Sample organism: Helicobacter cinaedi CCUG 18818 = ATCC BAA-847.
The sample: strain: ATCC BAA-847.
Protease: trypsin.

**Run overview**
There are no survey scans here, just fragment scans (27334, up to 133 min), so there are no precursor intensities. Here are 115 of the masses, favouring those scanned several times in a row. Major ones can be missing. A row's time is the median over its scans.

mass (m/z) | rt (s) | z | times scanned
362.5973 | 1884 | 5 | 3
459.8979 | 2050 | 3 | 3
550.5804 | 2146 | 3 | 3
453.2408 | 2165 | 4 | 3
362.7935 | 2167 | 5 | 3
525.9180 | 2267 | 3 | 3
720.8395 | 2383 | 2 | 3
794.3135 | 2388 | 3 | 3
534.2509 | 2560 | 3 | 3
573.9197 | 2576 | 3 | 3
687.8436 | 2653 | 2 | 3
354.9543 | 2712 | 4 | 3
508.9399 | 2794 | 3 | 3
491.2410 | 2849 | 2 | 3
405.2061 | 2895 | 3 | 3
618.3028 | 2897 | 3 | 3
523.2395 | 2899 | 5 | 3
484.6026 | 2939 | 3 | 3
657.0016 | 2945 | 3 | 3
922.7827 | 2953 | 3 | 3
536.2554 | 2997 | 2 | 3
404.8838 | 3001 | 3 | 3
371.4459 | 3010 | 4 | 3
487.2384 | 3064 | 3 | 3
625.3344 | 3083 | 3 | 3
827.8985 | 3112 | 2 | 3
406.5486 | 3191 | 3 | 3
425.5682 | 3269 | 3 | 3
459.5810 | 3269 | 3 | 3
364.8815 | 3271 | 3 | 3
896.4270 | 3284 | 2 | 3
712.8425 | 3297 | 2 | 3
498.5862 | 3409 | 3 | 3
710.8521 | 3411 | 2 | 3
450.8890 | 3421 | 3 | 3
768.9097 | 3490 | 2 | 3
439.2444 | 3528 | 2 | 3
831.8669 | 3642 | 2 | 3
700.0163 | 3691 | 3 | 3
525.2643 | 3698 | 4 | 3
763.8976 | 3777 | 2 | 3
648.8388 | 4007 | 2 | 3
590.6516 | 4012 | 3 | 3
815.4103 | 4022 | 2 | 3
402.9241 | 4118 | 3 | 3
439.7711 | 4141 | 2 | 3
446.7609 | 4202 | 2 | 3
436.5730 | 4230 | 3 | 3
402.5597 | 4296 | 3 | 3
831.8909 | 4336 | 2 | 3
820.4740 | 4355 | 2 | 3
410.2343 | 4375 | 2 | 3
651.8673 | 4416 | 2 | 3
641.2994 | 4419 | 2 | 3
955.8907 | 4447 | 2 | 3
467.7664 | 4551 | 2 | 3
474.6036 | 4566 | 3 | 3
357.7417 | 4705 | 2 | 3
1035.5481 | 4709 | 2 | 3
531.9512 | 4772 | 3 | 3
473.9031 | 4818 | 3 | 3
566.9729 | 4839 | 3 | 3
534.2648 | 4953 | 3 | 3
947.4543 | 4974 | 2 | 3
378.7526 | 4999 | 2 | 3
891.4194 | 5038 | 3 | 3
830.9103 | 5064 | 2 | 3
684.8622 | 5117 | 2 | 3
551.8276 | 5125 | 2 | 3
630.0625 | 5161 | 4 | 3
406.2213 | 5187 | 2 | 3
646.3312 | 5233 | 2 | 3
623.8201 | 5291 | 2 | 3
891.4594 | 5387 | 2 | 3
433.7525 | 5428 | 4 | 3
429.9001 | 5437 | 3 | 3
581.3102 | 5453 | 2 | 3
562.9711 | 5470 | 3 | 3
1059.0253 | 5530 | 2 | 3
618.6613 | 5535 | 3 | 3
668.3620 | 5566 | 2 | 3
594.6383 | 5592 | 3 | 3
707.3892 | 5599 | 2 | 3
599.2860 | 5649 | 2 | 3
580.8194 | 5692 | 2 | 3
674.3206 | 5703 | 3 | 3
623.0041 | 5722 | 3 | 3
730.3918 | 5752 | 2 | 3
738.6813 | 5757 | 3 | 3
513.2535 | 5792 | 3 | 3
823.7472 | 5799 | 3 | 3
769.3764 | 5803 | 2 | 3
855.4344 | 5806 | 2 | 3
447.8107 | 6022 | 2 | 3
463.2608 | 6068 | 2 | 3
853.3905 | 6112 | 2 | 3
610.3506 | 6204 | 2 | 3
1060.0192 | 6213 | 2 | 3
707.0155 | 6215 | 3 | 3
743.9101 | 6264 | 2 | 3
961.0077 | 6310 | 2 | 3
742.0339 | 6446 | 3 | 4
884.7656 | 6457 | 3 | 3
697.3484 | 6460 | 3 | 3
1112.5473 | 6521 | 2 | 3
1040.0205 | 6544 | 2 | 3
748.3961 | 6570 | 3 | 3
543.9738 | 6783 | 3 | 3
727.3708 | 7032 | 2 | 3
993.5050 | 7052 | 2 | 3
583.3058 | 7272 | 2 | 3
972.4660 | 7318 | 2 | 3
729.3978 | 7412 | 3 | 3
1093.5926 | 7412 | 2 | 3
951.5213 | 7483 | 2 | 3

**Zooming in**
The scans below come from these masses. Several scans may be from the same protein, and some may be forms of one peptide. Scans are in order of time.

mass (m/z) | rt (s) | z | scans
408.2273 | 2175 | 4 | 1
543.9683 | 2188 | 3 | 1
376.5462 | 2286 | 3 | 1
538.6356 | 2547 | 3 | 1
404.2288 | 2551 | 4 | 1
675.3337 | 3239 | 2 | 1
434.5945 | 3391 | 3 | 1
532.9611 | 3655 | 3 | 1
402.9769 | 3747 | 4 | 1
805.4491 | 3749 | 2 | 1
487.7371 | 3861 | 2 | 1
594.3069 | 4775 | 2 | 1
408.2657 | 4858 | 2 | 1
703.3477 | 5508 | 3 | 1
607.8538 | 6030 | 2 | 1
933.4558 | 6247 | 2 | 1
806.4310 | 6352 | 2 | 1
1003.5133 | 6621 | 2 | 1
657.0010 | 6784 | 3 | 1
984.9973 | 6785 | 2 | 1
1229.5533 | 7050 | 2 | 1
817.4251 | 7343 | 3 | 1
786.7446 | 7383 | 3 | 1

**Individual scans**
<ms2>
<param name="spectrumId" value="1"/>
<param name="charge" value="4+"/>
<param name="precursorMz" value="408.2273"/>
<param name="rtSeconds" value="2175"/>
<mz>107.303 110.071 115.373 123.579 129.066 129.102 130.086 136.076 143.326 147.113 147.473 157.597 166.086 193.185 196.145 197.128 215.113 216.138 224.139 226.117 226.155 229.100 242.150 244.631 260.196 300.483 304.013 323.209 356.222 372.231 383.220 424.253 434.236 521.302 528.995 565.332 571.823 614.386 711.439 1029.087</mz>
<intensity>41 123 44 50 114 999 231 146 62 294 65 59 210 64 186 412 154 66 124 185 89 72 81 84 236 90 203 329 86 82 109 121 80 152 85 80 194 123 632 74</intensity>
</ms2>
First choice: QIVM(ox)TSDKPPKEIK
Probability: 99%
Marked peaks:
129.10	y1-H2O
130.09	y1-NH3
147.11	y1
224.14	b2-H2O
242.15	b2
260.20	y2
323.21	b3-H2O
356.22	y6++
424.25	b4-CH4SO
521.30	y9++
565.33	internal PPKEI
571.82	y10++
614.39	y5
711.44	y6

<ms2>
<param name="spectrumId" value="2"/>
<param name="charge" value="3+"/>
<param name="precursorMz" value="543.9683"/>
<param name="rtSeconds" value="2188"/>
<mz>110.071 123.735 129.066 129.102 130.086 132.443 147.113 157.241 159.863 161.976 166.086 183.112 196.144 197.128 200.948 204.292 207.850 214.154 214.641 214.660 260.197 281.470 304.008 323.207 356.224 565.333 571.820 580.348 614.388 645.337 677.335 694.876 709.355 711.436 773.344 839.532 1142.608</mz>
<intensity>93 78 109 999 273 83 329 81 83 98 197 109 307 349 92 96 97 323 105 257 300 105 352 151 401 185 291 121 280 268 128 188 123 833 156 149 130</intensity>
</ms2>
The same neutral mass as scan 1, at another charge and at about the same time. The peaks in common include scan 1's y1, y2, y5, y6, y6++ and y10++.
First choice: QIVM(ox)TSDKPPKEIK
Probability: 99%
Marked peaks:
129.10	y1-H2O
130.09	y1-NH3
147.11	y1
214.15	a2
260.20	y2
323.21	b3-H2O
356.22	y6++
565.33	internal PPKEI
571.82	y10++
614.39	y5
645.34	y11++
677.34	b12-NH3++
694.88	y12++
711.44	y6
773.34	b7-H2O
839.53	y7

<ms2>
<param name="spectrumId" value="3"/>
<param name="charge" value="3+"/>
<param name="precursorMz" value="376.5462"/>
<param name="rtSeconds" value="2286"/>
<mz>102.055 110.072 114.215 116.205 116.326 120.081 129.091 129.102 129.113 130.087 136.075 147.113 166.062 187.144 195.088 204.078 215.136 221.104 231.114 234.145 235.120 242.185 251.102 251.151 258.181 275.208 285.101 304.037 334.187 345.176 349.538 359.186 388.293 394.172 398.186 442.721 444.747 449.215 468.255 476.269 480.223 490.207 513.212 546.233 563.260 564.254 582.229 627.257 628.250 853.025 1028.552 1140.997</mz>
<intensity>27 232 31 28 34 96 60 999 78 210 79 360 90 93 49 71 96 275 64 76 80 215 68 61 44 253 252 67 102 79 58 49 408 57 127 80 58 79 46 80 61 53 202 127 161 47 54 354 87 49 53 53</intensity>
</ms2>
First choice: M(ox)HLDNILKK
Probability: 99%
Marked peaks:
110.07	immonium H
129.10	y1-H2O
130.09	y1-NH3
147.11	y1
221.10	b2-CH4SO
258.18	y2-NH3
275.21	y2
285.10	b2
334.19	b3-CH4SO
388.29	y3
398.19	b3
449.22	b4-CH4SO
480.22	internal HLDN
513.21	b4
563.26	b5-CH4SO
627.26	b5

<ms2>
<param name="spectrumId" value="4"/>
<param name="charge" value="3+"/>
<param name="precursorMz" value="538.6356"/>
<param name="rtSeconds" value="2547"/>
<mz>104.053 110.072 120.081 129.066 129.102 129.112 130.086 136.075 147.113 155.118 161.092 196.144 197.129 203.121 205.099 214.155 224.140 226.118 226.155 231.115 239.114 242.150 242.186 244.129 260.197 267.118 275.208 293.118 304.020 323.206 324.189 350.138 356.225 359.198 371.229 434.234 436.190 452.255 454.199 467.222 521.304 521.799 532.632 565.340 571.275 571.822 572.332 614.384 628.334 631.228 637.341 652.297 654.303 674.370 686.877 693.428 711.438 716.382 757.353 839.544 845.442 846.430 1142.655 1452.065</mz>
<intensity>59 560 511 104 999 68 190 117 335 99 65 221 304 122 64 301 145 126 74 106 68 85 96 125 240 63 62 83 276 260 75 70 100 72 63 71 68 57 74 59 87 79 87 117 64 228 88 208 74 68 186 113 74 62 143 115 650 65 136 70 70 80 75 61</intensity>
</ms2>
Compared with scan 1, the neutral mass is about 16.00 Da lighter. Recurring here: that scan's b2, y1, y2, y5, y6, y6++, y9++ and y10++.
First choice: QIVMTSDKPPKEIK
Probability: 99%
Marked peaks:
104.05	immonium M
129.10	y1-H2O
130.09	y1-NH3
147.11	y1
203.12	internal VM-CO
214.16	a2
224.14	b2-H2O
226.16	internal KP
231.12	internal VM
242.15	b2
242.19	y2-H2O
244.13	internal DK
260.20	y2
323.21	b3-H2O
324.19	b3-NH3
356.23	y6++
371.23	y3-H2O
521.30	y9++
532.63	parent-H2O+++
571.82	y10++
614.38	y5
628.33	y11-H2O++
637.34	y11++
686.88	y12++
693.43	y6-H2O
711.44	y6
757.35	b7-H2O
839.54	y7
1142.66	y10

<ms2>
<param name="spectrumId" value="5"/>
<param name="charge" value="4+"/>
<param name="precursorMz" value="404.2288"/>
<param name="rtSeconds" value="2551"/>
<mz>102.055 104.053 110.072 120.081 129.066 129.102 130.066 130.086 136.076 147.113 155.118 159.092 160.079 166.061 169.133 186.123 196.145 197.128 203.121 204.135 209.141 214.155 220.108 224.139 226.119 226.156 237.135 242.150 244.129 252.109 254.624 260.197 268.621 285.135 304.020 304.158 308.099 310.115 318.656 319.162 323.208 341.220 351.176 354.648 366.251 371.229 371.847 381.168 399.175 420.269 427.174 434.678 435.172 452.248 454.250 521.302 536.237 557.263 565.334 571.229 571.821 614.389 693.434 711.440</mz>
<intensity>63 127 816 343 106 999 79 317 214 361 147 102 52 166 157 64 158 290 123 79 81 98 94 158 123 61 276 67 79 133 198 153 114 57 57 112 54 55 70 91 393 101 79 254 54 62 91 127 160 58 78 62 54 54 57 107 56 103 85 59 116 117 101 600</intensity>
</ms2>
Same neutral mass as scan 4, in a different charge state and at about the same time. Recurring here: that scan's b2, y1, y2, y5, y6, y9++ and y10++.
First choice: QIVMTSDKPPKEIK
Probability: 99%
Marked peaks:
102.06	immonium E
104.05	immonium M
129.10	y1-H2O
130.09	y1-NH3
147.11	y1
214.16	a2
224.14	b2-H2O
242.15	b2
260.20	y2
323.21	b3-H2O
341.22	b3
371.23	y3-H2O
420.27	y7++
452.25	internal PPKE
454.25	b4-H2O
521.30	y9++
565.33	internal PPKEI
571.82	y10++
614.39	y5
693.43	y6-H2O
711.44	y6

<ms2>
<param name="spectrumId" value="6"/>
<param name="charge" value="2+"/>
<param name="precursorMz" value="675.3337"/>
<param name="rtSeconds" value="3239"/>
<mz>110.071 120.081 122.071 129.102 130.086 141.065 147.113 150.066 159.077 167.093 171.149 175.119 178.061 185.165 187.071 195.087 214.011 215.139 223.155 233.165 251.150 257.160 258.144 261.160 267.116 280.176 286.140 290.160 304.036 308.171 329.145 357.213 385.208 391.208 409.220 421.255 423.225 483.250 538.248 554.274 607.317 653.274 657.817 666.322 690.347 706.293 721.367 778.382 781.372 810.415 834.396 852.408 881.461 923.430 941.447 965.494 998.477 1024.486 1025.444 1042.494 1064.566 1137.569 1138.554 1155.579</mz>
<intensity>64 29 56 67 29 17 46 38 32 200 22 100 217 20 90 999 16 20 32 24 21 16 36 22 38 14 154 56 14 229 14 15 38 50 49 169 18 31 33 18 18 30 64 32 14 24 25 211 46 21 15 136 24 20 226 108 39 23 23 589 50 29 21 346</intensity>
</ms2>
First choice: GHITYGNADFVR
Probability: 99%
Marked peaks:
110.07	immonium H
120.08	immonium F
159.08	internal AD-CO
167.09	a2
175.12	y1
187.07	internal AD
195.09	b2
215.14	internal IT
223.16	internal HI-CO
251.15	internal HI
257.16	y2-NH3
280.18	a3
290.16	b3-H2O
308.17	b3
391.21	b4-H2O
409.22	b4
421.26	y3
554.27	b5-H2O
607.32	y5
666.32	parent-H2O++
721.37	y6
778.38	y7
923.43	y8-H2O
941.45	y8
1024.49	y9-H2O
1042.49	y9
1137.57	y10-H2O
1138.55	y10-NH3
1155.58	y10

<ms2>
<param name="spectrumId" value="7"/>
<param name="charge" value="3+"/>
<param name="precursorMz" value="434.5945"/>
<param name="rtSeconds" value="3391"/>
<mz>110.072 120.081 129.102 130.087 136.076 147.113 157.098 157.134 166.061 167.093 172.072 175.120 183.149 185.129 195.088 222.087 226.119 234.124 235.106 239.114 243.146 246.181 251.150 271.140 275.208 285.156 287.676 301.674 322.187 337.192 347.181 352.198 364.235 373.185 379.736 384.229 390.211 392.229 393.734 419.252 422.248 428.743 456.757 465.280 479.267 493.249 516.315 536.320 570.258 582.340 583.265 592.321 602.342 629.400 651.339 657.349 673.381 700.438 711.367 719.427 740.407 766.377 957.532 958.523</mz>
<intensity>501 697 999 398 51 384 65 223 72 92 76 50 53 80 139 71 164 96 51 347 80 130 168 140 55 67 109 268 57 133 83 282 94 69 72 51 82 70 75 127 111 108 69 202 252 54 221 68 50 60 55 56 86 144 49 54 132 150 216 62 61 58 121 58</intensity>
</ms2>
First choice: THLLHAIGNVVK
Probability: 99%
Marked peaks:
110.07	immonium H
129.10	y1-H2O
130.09	y1-NH3
147.11	y1
157.13	internal AI-CO
172.07	internal GN
185.13	internal AI
239.11	b2
246.18	y2
251.15	internal HL
271.14	internal GNV
285.16	internal IGN
301.67	b5++
322.19	internal LHA
337.19	b6++
352.20	b3
364.24	internal HLL
393.73	b7++
419.25	y8++
422.25	b8++
465.28	b4
479.27	b9++
516.32	y5
602.34	b5
629.40	y6
673.38	b6
700.44	y7
957.53	b9

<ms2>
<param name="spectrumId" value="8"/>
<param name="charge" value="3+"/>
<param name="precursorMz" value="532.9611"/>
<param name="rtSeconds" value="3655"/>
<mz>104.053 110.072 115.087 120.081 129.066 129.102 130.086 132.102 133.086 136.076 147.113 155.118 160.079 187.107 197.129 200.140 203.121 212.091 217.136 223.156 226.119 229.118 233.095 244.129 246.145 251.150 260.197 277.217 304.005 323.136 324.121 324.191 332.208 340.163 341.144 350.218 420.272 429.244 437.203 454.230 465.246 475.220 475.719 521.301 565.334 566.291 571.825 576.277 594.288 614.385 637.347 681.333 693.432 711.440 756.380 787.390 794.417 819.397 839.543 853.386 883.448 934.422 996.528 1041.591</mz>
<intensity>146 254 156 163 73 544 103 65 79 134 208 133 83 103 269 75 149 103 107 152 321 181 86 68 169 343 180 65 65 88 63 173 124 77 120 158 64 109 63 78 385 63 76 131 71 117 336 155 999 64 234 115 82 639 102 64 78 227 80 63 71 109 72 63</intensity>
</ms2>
Against scan 4, the neutral mass is about 17.02 Da lighter. Recurring here: that scan's y1, y2, y5, y6, y7, y9++, y10++ and y11++.
First choice: (pyro)-QIVMTSDKPPKEIK
Probability: 99%
Marked peaks:
104.05	immonium M
129.10	y1-H2O
130.09	y1-NH3
147.11	y1
197.13	a2
260.20	y2
324.19	b3
420.27	y7++
521.30	y9++
565.33	internal PPKEI
571.83	y10++
614.39	y5
637.35	y11++
693.43	y6-H2O
711.44	y6
839.54	y7
1041.59	y9

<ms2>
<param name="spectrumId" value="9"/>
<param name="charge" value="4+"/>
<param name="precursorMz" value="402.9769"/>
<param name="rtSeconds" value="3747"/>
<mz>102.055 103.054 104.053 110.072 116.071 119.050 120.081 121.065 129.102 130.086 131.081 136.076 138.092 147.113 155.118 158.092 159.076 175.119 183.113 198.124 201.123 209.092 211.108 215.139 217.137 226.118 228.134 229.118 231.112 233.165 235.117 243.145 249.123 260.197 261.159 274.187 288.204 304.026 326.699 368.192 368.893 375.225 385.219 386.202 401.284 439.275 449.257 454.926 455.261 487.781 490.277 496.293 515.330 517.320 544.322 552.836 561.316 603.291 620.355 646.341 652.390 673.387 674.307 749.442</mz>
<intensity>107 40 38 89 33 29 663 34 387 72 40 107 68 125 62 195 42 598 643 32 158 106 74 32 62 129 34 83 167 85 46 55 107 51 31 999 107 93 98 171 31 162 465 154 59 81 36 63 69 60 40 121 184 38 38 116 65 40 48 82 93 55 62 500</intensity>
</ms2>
First choice: EVEFLNKPHNIIR
Probability: 99%
Marked peaks:
102.06	a1
110.07	immonium H
120.08	immonium F
158.09	y1-NH3
175.12	y1
201.12	a2
211.11	b2-H2O
228.13	internal LN
229.12	b2
233.17	internal FL-CO
235.12	internal PH
243.15	internal NK
261.16	internal FL
288.20	y2
326.70	y5++
368.89	y9+++
375.23	y6++
401.28	y3
439.28	y7++
487.78	y8-NH3++
496.29	y8++
515.33	y4
544.32	y9-NH3++
552.84	y9++
652.39	y5
749.44	y6

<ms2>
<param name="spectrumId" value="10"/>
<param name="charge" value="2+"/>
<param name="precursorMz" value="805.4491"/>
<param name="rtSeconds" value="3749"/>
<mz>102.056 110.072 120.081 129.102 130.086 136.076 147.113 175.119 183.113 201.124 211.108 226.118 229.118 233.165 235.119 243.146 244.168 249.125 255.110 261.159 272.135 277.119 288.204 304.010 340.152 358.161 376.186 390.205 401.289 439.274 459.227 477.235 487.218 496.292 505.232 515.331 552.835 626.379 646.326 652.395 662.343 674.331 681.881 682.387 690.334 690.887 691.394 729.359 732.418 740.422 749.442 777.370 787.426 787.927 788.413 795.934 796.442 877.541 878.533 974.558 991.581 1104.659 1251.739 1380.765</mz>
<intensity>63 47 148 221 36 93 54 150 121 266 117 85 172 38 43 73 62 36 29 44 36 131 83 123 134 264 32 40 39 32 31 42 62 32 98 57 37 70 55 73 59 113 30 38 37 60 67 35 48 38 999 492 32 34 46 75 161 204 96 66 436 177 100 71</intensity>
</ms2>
First choice: EVEFLNKPHNIIR via the M+1 peak
Probability: 99%
Marked peaks:
102.06	a1
110.07	immonium H
120.08	immonium F
175.12	y1
201.12	a2
211.11	b2-H2O
229.12	b2
233.17	internal FL-CO
235.12	internal PH
243.15	internal NK
249.13	internal EF-CO
261.16	internal FL
277.12	internal EF
288.20	y2
340.15	b3-H2O
358.16	b3
376.19	internal VEF
390.21	internal EFL
401.29	y3
439.27	y7++
477.24	a4
487.22	b4-H2O
496.29	y8++
505.23	b4
515.33	y4
552.84	y9++
626.38	y10++
652.40	y5
681.88	y11-H2O++
682.39	y11-NH3++
690.89	y11++
691.39	y11++ iso1
732.42	y6-NH3
740.42	y12++
749.44	y6
795.93	parent-H2O++
796.44	parent-NH3++
877.54	y7
974.56	y8-NH3
991.58	y8
1104.66	y9
1251.74	y10
1380.77	y11

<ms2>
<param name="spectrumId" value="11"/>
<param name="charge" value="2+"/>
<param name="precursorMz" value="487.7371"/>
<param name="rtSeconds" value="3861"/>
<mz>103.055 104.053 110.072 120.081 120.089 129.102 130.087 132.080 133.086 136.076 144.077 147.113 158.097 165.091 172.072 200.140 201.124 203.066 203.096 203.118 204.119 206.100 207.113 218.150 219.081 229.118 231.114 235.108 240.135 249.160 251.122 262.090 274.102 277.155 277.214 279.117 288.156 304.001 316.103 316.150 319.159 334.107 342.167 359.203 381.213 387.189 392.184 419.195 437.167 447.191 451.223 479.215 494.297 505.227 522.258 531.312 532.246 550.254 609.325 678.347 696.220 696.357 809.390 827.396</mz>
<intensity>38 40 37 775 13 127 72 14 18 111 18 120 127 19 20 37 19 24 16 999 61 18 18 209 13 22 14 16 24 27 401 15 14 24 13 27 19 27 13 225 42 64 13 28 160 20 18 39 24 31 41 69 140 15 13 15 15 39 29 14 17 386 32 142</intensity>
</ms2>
First choice: FMSDLYAK
Probability: 99%
Marked peaks:
104.05	immonium M
120.08	immonium F
129.10	y1-H2O
130.09	y1-NH3
136.08	immonium Y
147.11	y1
200.14	y2-H2O
201.12	y2-NH3
203.07	internal SD
207.11	internal YA-CO
218.15	y2
219.08	internal MS
229.12	internal DL
235.11	internal YA
249.16	internal LY-CO
251.12	a2
277.16	internal LY
279.12	b2
316.15	internal SDL
334.11	internal MSD
381.21	y3
392.18	internal DLY
447.19	internal MSDL
479.22	internal SDLY
494.30	y4
609.33	y5
678.35	y6-H2O
696.36	y6
809.39	y7-H2O
827.40	y7

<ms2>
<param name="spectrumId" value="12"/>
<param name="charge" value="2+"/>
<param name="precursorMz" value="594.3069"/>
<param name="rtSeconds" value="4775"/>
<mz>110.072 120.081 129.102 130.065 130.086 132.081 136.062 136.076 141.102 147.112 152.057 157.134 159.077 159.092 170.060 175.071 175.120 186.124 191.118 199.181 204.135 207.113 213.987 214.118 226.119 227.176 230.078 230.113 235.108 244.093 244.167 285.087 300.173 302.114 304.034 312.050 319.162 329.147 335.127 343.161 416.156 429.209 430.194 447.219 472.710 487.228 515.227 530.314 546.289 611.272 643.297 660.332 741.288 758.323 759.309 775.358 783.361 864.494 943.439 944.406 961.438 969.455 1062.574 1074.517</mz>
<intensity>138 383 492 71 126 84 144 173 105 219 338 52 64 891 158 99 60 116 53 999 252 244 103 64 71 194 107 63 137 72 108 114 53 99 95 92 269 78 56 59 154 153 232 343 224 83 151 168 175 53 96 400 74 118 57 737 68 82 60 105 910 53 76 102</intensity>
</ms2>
First choice: LLWDNVQN(deam)GK
Probability: 99%
Marked peaks:
129.10	y1-H2O
130.09	y1-NH3
147.11	y1
159.09	immonium W
186.12	y2-H2O
199.18	a2
204.14	y2
214.12	internal NV
227.18	b2
230.08	internal DN
244.09	internal QN(deam)
300.17	internal LW
302.11	internal WD
319.16	y3
329.15	internal DNV
343.16	internal VQN(deam)
416.16	internal WDN
429.21	y4-H2O
430.19	y4-NH3
447.22	y4
472.71	y8-NH3++
515.23	internal WDNV
546.29	y5
660.33	y6
775.36	y7
944.41	y8-NH3
961.44	y8
1074.52	y9

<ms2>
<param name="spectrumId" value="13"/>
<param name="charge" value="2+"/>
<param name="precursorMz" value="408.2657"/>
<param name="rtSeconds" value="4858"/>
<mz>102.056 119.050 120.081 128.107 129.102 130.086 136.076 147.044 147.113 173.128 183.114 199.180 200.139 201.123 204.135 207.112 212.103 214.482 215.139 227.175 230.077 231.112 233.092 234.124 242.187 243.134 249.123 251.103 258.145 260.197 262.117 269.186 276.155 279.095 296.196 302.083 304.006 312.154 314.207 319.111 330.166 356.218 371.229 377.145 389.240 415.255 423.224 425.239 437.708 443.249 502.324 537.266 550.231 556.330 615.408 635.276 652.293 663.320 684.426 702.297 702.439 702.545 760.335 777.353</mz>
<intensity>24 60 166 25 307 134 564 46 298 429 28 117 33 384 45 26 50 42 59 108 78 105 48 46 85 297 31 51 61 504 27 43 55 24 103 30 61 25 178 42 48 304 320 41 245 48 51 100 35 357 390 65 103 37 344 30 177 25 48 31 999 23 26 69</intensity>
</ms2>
First choice: ISIIELK
Probability: 99%
Marked peaks:
102.06	immonium E
129.10	y1-H2O
130.09	y1-NH3
147.11	y1
173.13	a2
183.11	b2-H2O
199.18	internal II-CO
201.12	b2
215.14	internal IE-CO
227.18	internal II
242.19	y2-H2O
243.13	internal IE
260.20	y2
296.20	b3-H2O
314.21	b3
356.22	internal IIE
371.23	y3-H2O
389.24	y3
443.25	internal SIIE
502.32	y4
556.33	b5
615.41	y5
684.43	y6-H2O
702.44	y6

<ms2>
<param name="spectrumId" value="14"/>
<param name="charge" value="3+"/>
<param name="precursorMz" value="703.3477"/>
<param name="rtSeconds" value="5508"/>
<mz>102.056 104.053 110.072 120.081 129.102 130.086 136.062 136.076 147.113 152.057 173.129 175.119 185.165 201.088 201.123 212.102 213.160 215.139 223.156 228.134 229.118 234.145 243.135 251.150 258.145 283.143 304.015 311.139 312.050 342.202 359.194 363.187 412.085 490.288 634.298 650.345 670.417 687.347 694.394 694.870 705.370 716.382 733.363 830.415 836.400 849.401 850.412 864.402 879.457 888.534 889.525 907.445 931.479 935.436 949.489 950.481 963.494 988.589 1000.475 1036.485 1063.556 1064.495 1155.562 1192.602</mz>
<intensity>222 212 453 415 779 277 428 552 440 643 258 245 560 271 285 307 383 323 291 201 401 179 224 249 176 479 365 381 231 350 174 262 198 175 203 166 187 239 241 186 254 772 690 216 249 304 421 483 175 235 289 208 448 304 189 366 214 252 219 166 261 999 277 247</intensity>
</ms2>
First choice: SRFEGGVMAEITNPELETK
Probability: 99%
Marked peaks:
102.06	immonium E
104.05	immonium M
120.08	immonium F
129.10	y1-H2O
130.09	y1-NH3
147.11	y1
359.19	y3-H2O
490.29	y4
634.30	b6
705.37	a7
716.38	y6
733.36	b7
830.42	y7
850.41	y16-H2O++
864.40	b8
907.45	a9
931.48	y8
935.44	b9
1036.49	a10
1064.50	b10

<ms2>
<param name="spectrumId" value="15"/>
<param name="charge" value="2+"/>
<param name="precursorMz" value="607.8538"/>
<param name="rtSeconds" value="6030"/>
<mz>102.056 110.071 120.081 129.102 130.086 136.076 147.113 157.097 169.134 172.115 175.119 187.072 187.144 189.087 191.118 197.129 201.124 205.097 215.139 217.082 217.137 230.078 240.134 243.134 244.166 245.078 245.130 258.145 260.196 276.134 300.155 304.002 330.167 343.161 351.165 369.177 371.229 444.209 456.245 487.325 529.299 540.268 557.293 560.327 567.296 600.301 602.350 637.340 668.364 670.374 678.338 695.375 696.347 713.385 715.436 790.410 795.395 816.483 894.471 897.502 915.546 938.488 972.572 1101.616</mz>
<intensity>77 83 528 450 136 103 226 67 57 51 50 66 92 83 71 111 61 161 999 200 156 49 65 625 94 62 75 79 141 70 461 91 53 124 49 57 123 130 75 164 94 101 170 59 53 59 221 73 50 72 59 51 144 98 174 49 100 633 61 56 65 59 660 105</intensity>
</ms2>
First choice: LEGVTLDNIIK
Probability: 99%
Marked peaks:
102.06	immonium E
129.10	y1-H2O
130.09	y1-NH3
147.11	y1
157.10	internal GV
187.07	internal EG
201.12	internal VT
215.14	a2
230.08	internal DN
240.13	internal GVT-H2O
243.13	b2
258.15	internal GVT
260.20	y2
300.16	b3
330.17	internal TLD
343.16	internal LDN
371.23	internal GVTL
444.21	internal TLDN
456.25	internal LDNI
487.33	y4
602.35	y5
715.44	y6
816.48	y7
915.55	y8
938.49	b9-NH3
972.57	y9
1101.62	y10

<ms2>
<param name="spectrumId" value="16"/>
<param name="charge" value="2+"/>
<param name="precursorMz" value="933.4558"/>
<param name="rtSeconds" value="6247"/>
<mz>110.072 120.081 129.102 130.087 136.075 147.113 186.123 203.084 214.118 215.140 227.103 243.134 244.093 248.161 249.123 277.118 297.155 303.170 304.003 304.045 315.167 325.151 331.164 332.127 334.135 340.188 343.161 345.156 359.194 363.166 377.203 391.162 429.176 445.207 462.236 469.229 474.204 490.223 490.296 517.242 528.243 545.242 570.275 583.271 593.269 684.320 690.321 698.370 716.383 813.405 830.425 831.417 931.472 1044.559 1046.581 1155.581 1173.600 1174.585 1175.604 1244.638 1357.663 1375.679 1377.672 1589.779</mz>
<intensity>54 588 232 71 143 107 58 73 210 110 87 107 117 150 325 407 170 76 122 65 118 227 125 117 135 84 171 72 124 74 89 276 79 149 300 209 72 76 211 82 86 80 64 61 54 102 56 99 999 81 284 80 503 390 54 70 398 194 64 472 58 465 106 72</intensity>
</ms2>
First choice: FEGGVMAEITNPELETK via the M+1 peak
Probability: 99%
Marked peaks:
120.08	immonium F
129.10	y1-H2O
130.09	y1-NH3
147.11	y1
203.08	internal MA
214.12	internal GGV
215.14	internal IT
227.10	internal PE
243.13	internal EI
244.09	internal EGG
248.16	y2
249.12	a2
277.12	b2
332.13	internal MAE
340.19	internal PEL
343.16	internal EGGV
359.19	y3-H2O
363.17	a4
377.20	y3
391.16	b4
469.23	internal PELE
570.28	internal PELET
698.37	y6-H2O
716.38	y6
813.41	y7-NH3
830.43	y7
931.47	y8
1044.56	y9
1155.58	y10-H2O
1173.60	y10
1244.64	y11
1357.66	y12-H2O
1375.68	y12

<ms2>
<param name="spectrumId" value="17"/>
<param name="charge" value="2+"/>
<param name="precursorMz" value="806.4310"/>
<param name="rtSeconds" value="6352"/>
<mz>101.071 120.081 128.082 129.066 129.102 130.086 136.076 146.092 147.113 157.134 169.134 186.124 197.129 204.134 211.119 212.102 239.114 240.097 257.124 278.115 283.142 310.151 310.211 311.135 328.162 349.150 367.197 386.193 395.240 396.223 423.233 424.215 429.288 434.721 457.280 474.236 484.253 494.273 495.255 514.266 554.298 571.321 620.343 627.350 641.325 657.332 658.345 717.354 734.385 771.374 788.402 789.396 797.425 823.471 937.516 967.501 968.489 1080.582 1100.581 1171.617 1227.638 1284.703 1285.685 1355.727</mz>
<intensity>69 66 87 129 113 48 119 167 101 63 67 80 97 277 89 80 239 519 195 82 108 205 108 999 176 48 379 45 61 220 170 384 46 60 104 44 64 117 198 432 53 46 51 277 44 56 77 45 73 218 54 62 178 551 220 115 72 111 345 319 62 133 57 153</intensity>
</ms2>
First choice: QQALAYNPVLFYGK
Probability: 99%
Marked peaks:
101.07	a1
120.08	immonium F
129.10	y1-H2O
130.09	y1-NH3
136.08	immonium Y
147.11	y1
169.13	internal PV-CO
186.12	y2-H2O
197.13	internal PV
204.13	y2
212.10	internal NP
239.11	b2-H2O
240.10	b2-NH3
257.12	b2
278.12	internal YN
310.15	b3-H2O
310.21	internal PVL
311.14	b3-NH3
328.16	b3
349.15	internal AYN
367.20	y3
423.23	b4-H2O
424.22	b4-NH3
457.28	internal PVLF
474.24	internal YNPV
494.27	b5-H2O
495.26	b5-NH3
514.27	y4
620.34	internal PVLFY
627.35	y5
657.33	b6-H2O
771.37	b7-H2O
789.40	b7
797.43	parent-H2O++
823.47	y7
937.52	y8
967.50	b9-H2O
968.49	b9-NH3
1080.58	b10-H2O
1100.58	y9
1171.62	y10
1227.64	b11-H2O
1284.70	y11
1355.73	y12

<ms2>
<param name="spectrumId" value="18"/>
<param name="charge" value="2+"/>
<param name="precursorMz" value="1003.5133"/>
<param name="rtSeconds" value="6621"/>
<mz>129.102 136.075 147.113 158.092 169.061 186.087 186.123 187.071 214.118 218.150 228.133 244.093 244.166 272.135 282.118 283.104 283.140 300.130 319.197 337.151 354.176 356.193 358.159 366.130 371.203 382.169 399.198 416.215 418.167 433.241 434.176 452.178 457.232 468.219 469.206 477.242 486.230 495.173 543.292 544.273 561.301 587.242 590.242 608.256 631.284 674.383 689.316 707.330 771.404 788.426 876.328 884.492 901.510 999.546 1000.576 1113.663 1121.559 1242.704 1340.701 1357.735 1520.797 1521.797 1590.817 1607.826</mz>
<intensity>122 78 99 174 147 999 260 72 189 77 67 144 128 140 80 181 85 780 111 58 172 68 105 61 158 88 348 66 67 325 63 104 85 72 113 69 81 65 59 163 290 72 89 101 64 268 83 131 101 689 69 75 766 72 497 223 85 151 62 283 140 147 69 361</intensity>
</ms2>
First choice: NANVSYDELVINLQNTAK
Probability: 99%
Marked peaks:
129.10	y1-H2O
136.08	immonium Y
147.11	y1
158.09	a2
169.06	b2-NH3
186.09	b2
186.12	internal NV-CO
214.12	internal NV
218.15	y2
228.13	internal IN
272.14	a3
282.12	b3-H2O
283.10	b3-NH3
300.13	b3
319.20	y3
356.19	internal NLQ
358.16	internal DEL
366.13	internal SYD
371.20	a4
382.17	b4-NH3
399.20	b4
416.22	y4-NH3
433.24	y4
457.23	internal DELV
468.22	b5-H2O
469.21	b5-NH3
486.23	b5
495.17	internal SYDE
543.29	y5-H2O
544.27	y5-NH3
561.30	y5
631.28	b6-H2O
674.38	y6
771.40	y7-NH3
788.43	y7
901.51	y8
1000.58	y9
1113.66	y10
1242.70	y11
1340.70	y12-NH3
1357.74	y12
1520.80	y13
1521.80	y13 iso1
1607.83	y14

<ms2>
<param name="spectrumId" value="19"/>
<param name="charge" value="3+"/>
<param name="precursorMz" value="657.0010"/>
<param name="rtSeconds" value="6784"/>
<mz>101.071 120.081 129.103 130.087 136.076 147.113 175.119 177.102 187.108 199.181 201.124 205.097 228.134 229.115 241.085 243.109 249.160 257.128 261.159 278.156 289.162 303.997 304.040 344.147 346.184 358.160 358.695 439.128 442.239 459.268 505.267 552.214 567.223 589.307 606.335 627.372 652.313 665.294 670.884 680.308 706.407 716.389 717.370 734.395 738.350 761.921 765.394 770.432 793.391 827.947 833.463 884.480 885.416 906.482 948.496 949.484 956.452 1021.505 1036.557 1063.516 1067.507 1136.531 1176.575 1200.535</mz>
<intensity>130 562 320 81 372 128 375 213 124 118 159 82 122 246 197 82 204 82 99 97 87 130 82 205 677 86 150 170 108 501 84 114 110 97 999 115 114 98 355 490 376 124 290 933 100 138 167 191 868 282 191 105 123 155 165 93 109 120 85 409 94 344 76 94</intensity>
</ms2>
First choice: KC(cam)DYLLIDDVQFLGNR
Probability: 99%
Marked peaks:
101.07	immonium Q
120.08	immonium F
136.08	immonium Y
175.12	y1
228.13	internal VQ
261.16	internal FL
289.16	y2
344.15	internal IDD
346.18	y3
439.13	internal C(cam)DY
442.24	y4-NH3
459.27	y4
505.27	internal DYLL
552.21	internal C(cam)DYL
567.22	b4
589.31	y5-NH3
606.34	y5
652.31	a5
680.31	b5
717.37	y6-NH3
734.40	y6
765.39	a6
793.39	b6
833.46	y7
906.48	b7
948.50	y8
1021.51	b8
1063.52	y9
1136.53	b9
Likely co-fragmented peptide: IDEAFIESMMK [z=2] - y1 147.11, b3 358.16, y6 738.35, y7 885.42, y8 956.45, y10 1200.54

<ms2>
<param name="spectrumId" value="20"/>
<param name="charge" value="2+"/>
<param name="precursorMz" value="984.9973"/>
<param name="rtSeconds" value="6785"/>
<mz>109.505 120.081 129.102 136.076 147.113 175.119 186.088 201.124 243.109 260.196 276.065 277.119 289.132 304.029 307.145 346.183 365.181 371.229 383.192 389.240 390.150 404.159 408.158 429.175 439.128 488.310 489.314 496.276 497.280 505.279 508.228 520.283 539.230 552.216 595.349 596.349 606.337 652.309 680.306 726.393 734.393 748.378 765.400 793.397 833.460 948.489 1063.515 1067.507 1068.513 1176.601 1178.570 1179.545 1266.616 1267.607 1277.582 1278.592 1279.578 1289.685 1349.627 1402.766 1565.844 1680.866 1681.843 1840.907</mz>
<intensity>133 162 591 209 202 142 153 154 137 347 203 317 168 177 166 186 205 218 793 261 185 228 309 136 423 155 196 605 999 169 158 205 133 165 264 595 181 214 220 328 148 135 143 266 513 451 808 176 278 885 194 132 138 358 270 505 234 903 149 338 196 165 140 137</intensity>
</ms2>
Same neutral mass as scan 19, in a different charge state and at about the same time. Shared peaks include that scan's b6, y1, y3, y5, y6, y7, y8 and y9.
First choice: KC(cam)DYLLIDDVQFLGNR
Probability: 99%
Marked peaks:
120.08	immonium F
136.08	immonium Y
175.12	y1
289.13	b2
346.18	y3
404.16	b3
439.13	internal C(cam)DY
552.22	internal C(cam)DYL
606.34	y5
652.31	a5
680.31	b5
734.39	y6
765.40	a6
793.40	b6
833.46	y7
948.49	y8
1063.52	y9
1176.60	y10
1289.69	y11
1402.77	y12
1565.84	y13
1680.87	y14
1840.91	y15

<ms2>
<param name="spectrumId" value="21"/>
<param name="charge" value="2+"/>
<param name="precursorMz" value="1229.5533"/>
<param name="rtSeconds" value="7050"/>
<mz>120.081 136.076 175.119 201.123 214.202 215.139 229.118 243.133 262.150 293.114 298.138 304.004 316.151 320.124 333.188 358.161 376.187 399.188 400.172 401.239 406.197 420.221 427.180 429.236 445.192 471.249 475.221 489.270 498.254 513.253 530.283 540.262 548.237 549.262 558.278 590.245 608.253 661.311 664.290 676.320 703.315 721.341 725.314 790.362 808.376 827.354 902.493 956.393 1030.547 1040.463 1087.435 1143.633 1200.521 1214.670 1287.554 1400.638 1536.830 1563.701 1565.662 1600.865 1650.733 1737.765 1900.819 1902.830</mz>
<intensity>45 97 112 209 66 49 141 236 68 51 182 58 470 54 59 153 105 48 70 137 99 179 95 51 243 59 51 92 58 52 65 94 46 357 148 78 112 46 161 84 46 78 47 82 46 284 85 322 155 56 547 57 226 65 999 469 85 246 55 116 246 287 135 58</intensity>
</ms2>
First choice: LSDLEYSSYISLMEYDESASR
Probability: 99%
Marked peaks:
136.08	immonium Y
175.12	y1
201.12	b2
215.14	internal LE-CO
229.12	internal DL
243.13	internal LE
262.15	y2
293.11	internal EY
298.14	b3-H2O
316.15	b3
333.19	y3
358.16	internal DLE
401.24	a4
406.20	internal LEY
420.22	y4
429.24	b4
445.19	internal SDLE
530.28	a5
540.26	b5-H2O
549.26	y5
558.28	b5
664.29	y6
721.34	b6
790.36	b7-H2O
808.38	b7
827.35	y7
956.39	y8
1040.46	b9-H2O
1087.44	y9
1200.52	y10
1287.55	y11
1400.64	y12
1563.70	y13
1650.73	y14
1737.77	y15
1900.82	y16

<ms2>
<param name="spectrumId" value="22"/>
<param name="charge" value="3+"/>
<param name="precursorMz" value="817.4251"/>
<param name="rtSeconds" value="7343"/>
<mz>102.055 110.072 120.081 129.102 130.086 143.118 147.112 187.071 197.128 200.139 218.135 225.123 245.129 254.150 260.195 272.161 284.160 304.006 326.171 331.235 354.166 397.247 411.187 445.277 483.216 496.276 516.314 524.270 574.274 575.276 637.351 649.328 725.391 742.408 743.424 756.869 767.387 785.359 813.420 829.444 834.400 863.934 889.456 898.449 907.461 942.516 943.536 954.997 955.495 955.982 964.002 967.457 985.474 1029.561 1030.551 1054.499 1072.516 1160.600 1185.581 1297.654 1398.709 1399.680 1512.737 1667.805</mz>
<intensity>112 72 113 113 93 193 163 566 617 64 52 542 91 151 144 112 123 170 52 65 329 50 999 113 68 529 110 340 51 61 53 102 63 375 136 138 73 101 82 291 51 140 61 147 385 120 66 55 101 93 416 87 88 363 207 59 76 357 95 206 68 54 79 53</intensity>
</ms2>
First choice: (pyro)-QIEGILSTINTHMSLSPEANALK
Probability: 99%
Marked peaks:
102.06	immonium E
110.07	immonium H
129.10	y1-H2O
130.09	y1-NH3
147.11	y1
187.07	internal EG
197.13	a2
225.12	b2
260.20	y2
326.17	a3
331.24	y3
354.17	b3
411.19	b4
445.28	y4
483.22	internal PEANA
496.28	a5
516.31	y5
524.27	b5
637.35	b6
649.33	y12++
725.39	y7-NH3
742.41	y7
756.87	y14++
813.42	y15++
829.44	y8
863.93	y16++
898.45	y17-H2O++
907.46	y17++
942.52	y9
955.00	y18-H2O++
955.50	y18-NH3++
964.00	y18++
1029.56	y10
1160.60	y11
1297.65	y12
1398.71	y13
1512.74	y14

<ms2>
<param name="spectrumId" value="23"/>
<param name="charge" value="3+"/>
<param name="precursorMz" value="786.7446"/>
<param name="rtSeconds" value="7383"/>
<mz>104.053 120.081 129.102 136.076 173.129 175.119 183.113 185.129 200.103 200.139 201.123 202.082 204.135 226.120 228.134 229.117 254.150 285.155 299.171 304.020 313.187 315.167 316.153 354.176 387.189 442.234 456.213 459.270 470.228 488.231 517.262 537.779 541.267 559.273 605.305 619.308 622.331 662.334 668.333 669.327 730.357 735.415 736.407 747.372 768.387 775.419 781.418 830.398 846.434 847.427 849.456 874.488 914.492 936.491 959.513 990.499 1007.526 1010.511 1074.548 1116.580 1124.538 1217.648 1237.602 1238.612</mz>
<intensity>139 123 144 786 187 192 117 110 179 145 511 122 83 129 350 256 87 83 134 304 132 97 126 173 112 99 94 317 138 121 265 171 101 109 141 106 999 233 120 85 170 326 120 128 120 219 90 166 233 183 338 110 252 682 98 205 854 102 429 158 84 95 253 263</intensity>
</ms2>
First choice: INFDKEVIDYIASNIYGNIR via the M+1 peak
Probability: 99%
Marked peaks:
120.08	immonium F
136.08	immonium Y
175.12	y1
185.13	internal IA
200.14	a2
201.12	internal EV-CO
202.08	internal SN
228.13	b2
229.12	internal EV
285.16	internal GNI
315.17	internal SNI
459.27	y4
537.78	b9++
605.31	y5-NH3
619.31	b10++
622.33	y5
735.42	y6
747.37	b6
846.43	b7
849.46	y7
936.49	y8
959.51	b8
990.50	y9-NH3
1007.53	y9
1074.55	b9
1237.60	b10
1238.61	b10 iso1

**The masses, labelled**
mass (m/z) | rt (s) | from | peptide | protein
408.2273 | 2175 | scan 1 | QIVM(ox)TSDKPPKEIK | dnaA
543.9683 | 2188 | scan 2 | QIVM(ox)TSDKPPKEIK | dnaA
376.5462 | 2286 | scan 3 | M(ox)HLDNILKK | dnaA
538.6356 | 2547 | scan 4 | QIVMTSDKPPKEIK | dnaA
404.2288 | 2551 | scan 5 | QIVMTSDKPPKEIK | dnaA
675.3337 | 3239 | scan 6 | GHITYGNADFVR | Methyl-accepting chemotaxis protein (A0AAI8QGA0)
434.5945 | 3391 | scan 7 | THLLHAIGNVVK | dnaA
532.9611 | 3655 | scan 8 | (pyro)-QIVMTSDKPPKEIK | dnaA
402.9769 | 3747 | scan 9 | EVEFLNKPHNIIR | Methyl-accepting chemotaxis protein (A0AAI8QGA0)
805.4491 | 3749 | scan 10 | EVEFLNKPHNIIR via the M+1 peak | Methyl-accepting chemotaxis protein (A0AAI8QGA0)
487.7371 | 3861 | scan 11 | FMSDLYAK | Methyl-accepting chemotaxis protein (A0AAI8QGA0)
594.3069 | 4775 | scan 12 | LLWDNVQN(deam)GK | Methyl-accepting chemotaxis protein (A0AAI8QGA0)
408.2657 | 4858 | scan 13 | ISIIELK | dnaA
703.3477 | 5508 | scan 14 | SRFEGGVMAEITNPELETK | dnaA
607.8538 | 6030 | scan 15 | LEGVTLDNIIK | dnaA
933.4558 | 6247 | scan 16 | FEGGVMAEITNPELETK via the M+1 peak | dnaA
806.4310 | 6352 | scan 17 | QQALAYNPVLFYGK | dnaA
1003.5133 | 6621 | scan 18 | NANVSYDELVINLQNTAK | Methyl-accepting chemotaxis protein (A0AAI8QGA0)
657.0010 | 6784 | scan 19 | KC(cam)DYLLIDDVQFLGNR | dnaA
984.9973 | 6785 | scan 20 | KC(cam)DYLLIDDVQFLGNR | dnaA
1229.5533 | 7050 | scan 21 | LSDLEYSSYISLMEYDESASR | dnaA
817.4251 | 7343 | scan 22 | (pyro)-QIEGILSTINTHMSLSPEANALK | dnaA
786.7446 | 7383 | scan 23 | INFDKEVIDYIASNIYGNIR via the M+1 peak | dnaA

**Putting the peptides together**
- Scans 1, 2, 3, 4, 5, 7, 8, 13, 14, 15, 16, 17, 19, 20, 21, 22 and 23: 12 peptides of Chromosomal replication initiator protein DnaA (dnaA, A0ABN0B9I6). These scans cover residues 1-9, 14-34, 133-146, 152-163, 199-214, 234-247, 255-280, 286-328 and 342-352 of its 443 residues.
- Scans 6, 9, 10, 11, 12 and 18: 5 peptides of Methyl-accepting chemotaxis protein (HCBAA847_1207, A0AAI8QGA0). These scans cover residues 19-30, 36-48, 59-68, 117-124 and 147-164 of its 169 residues.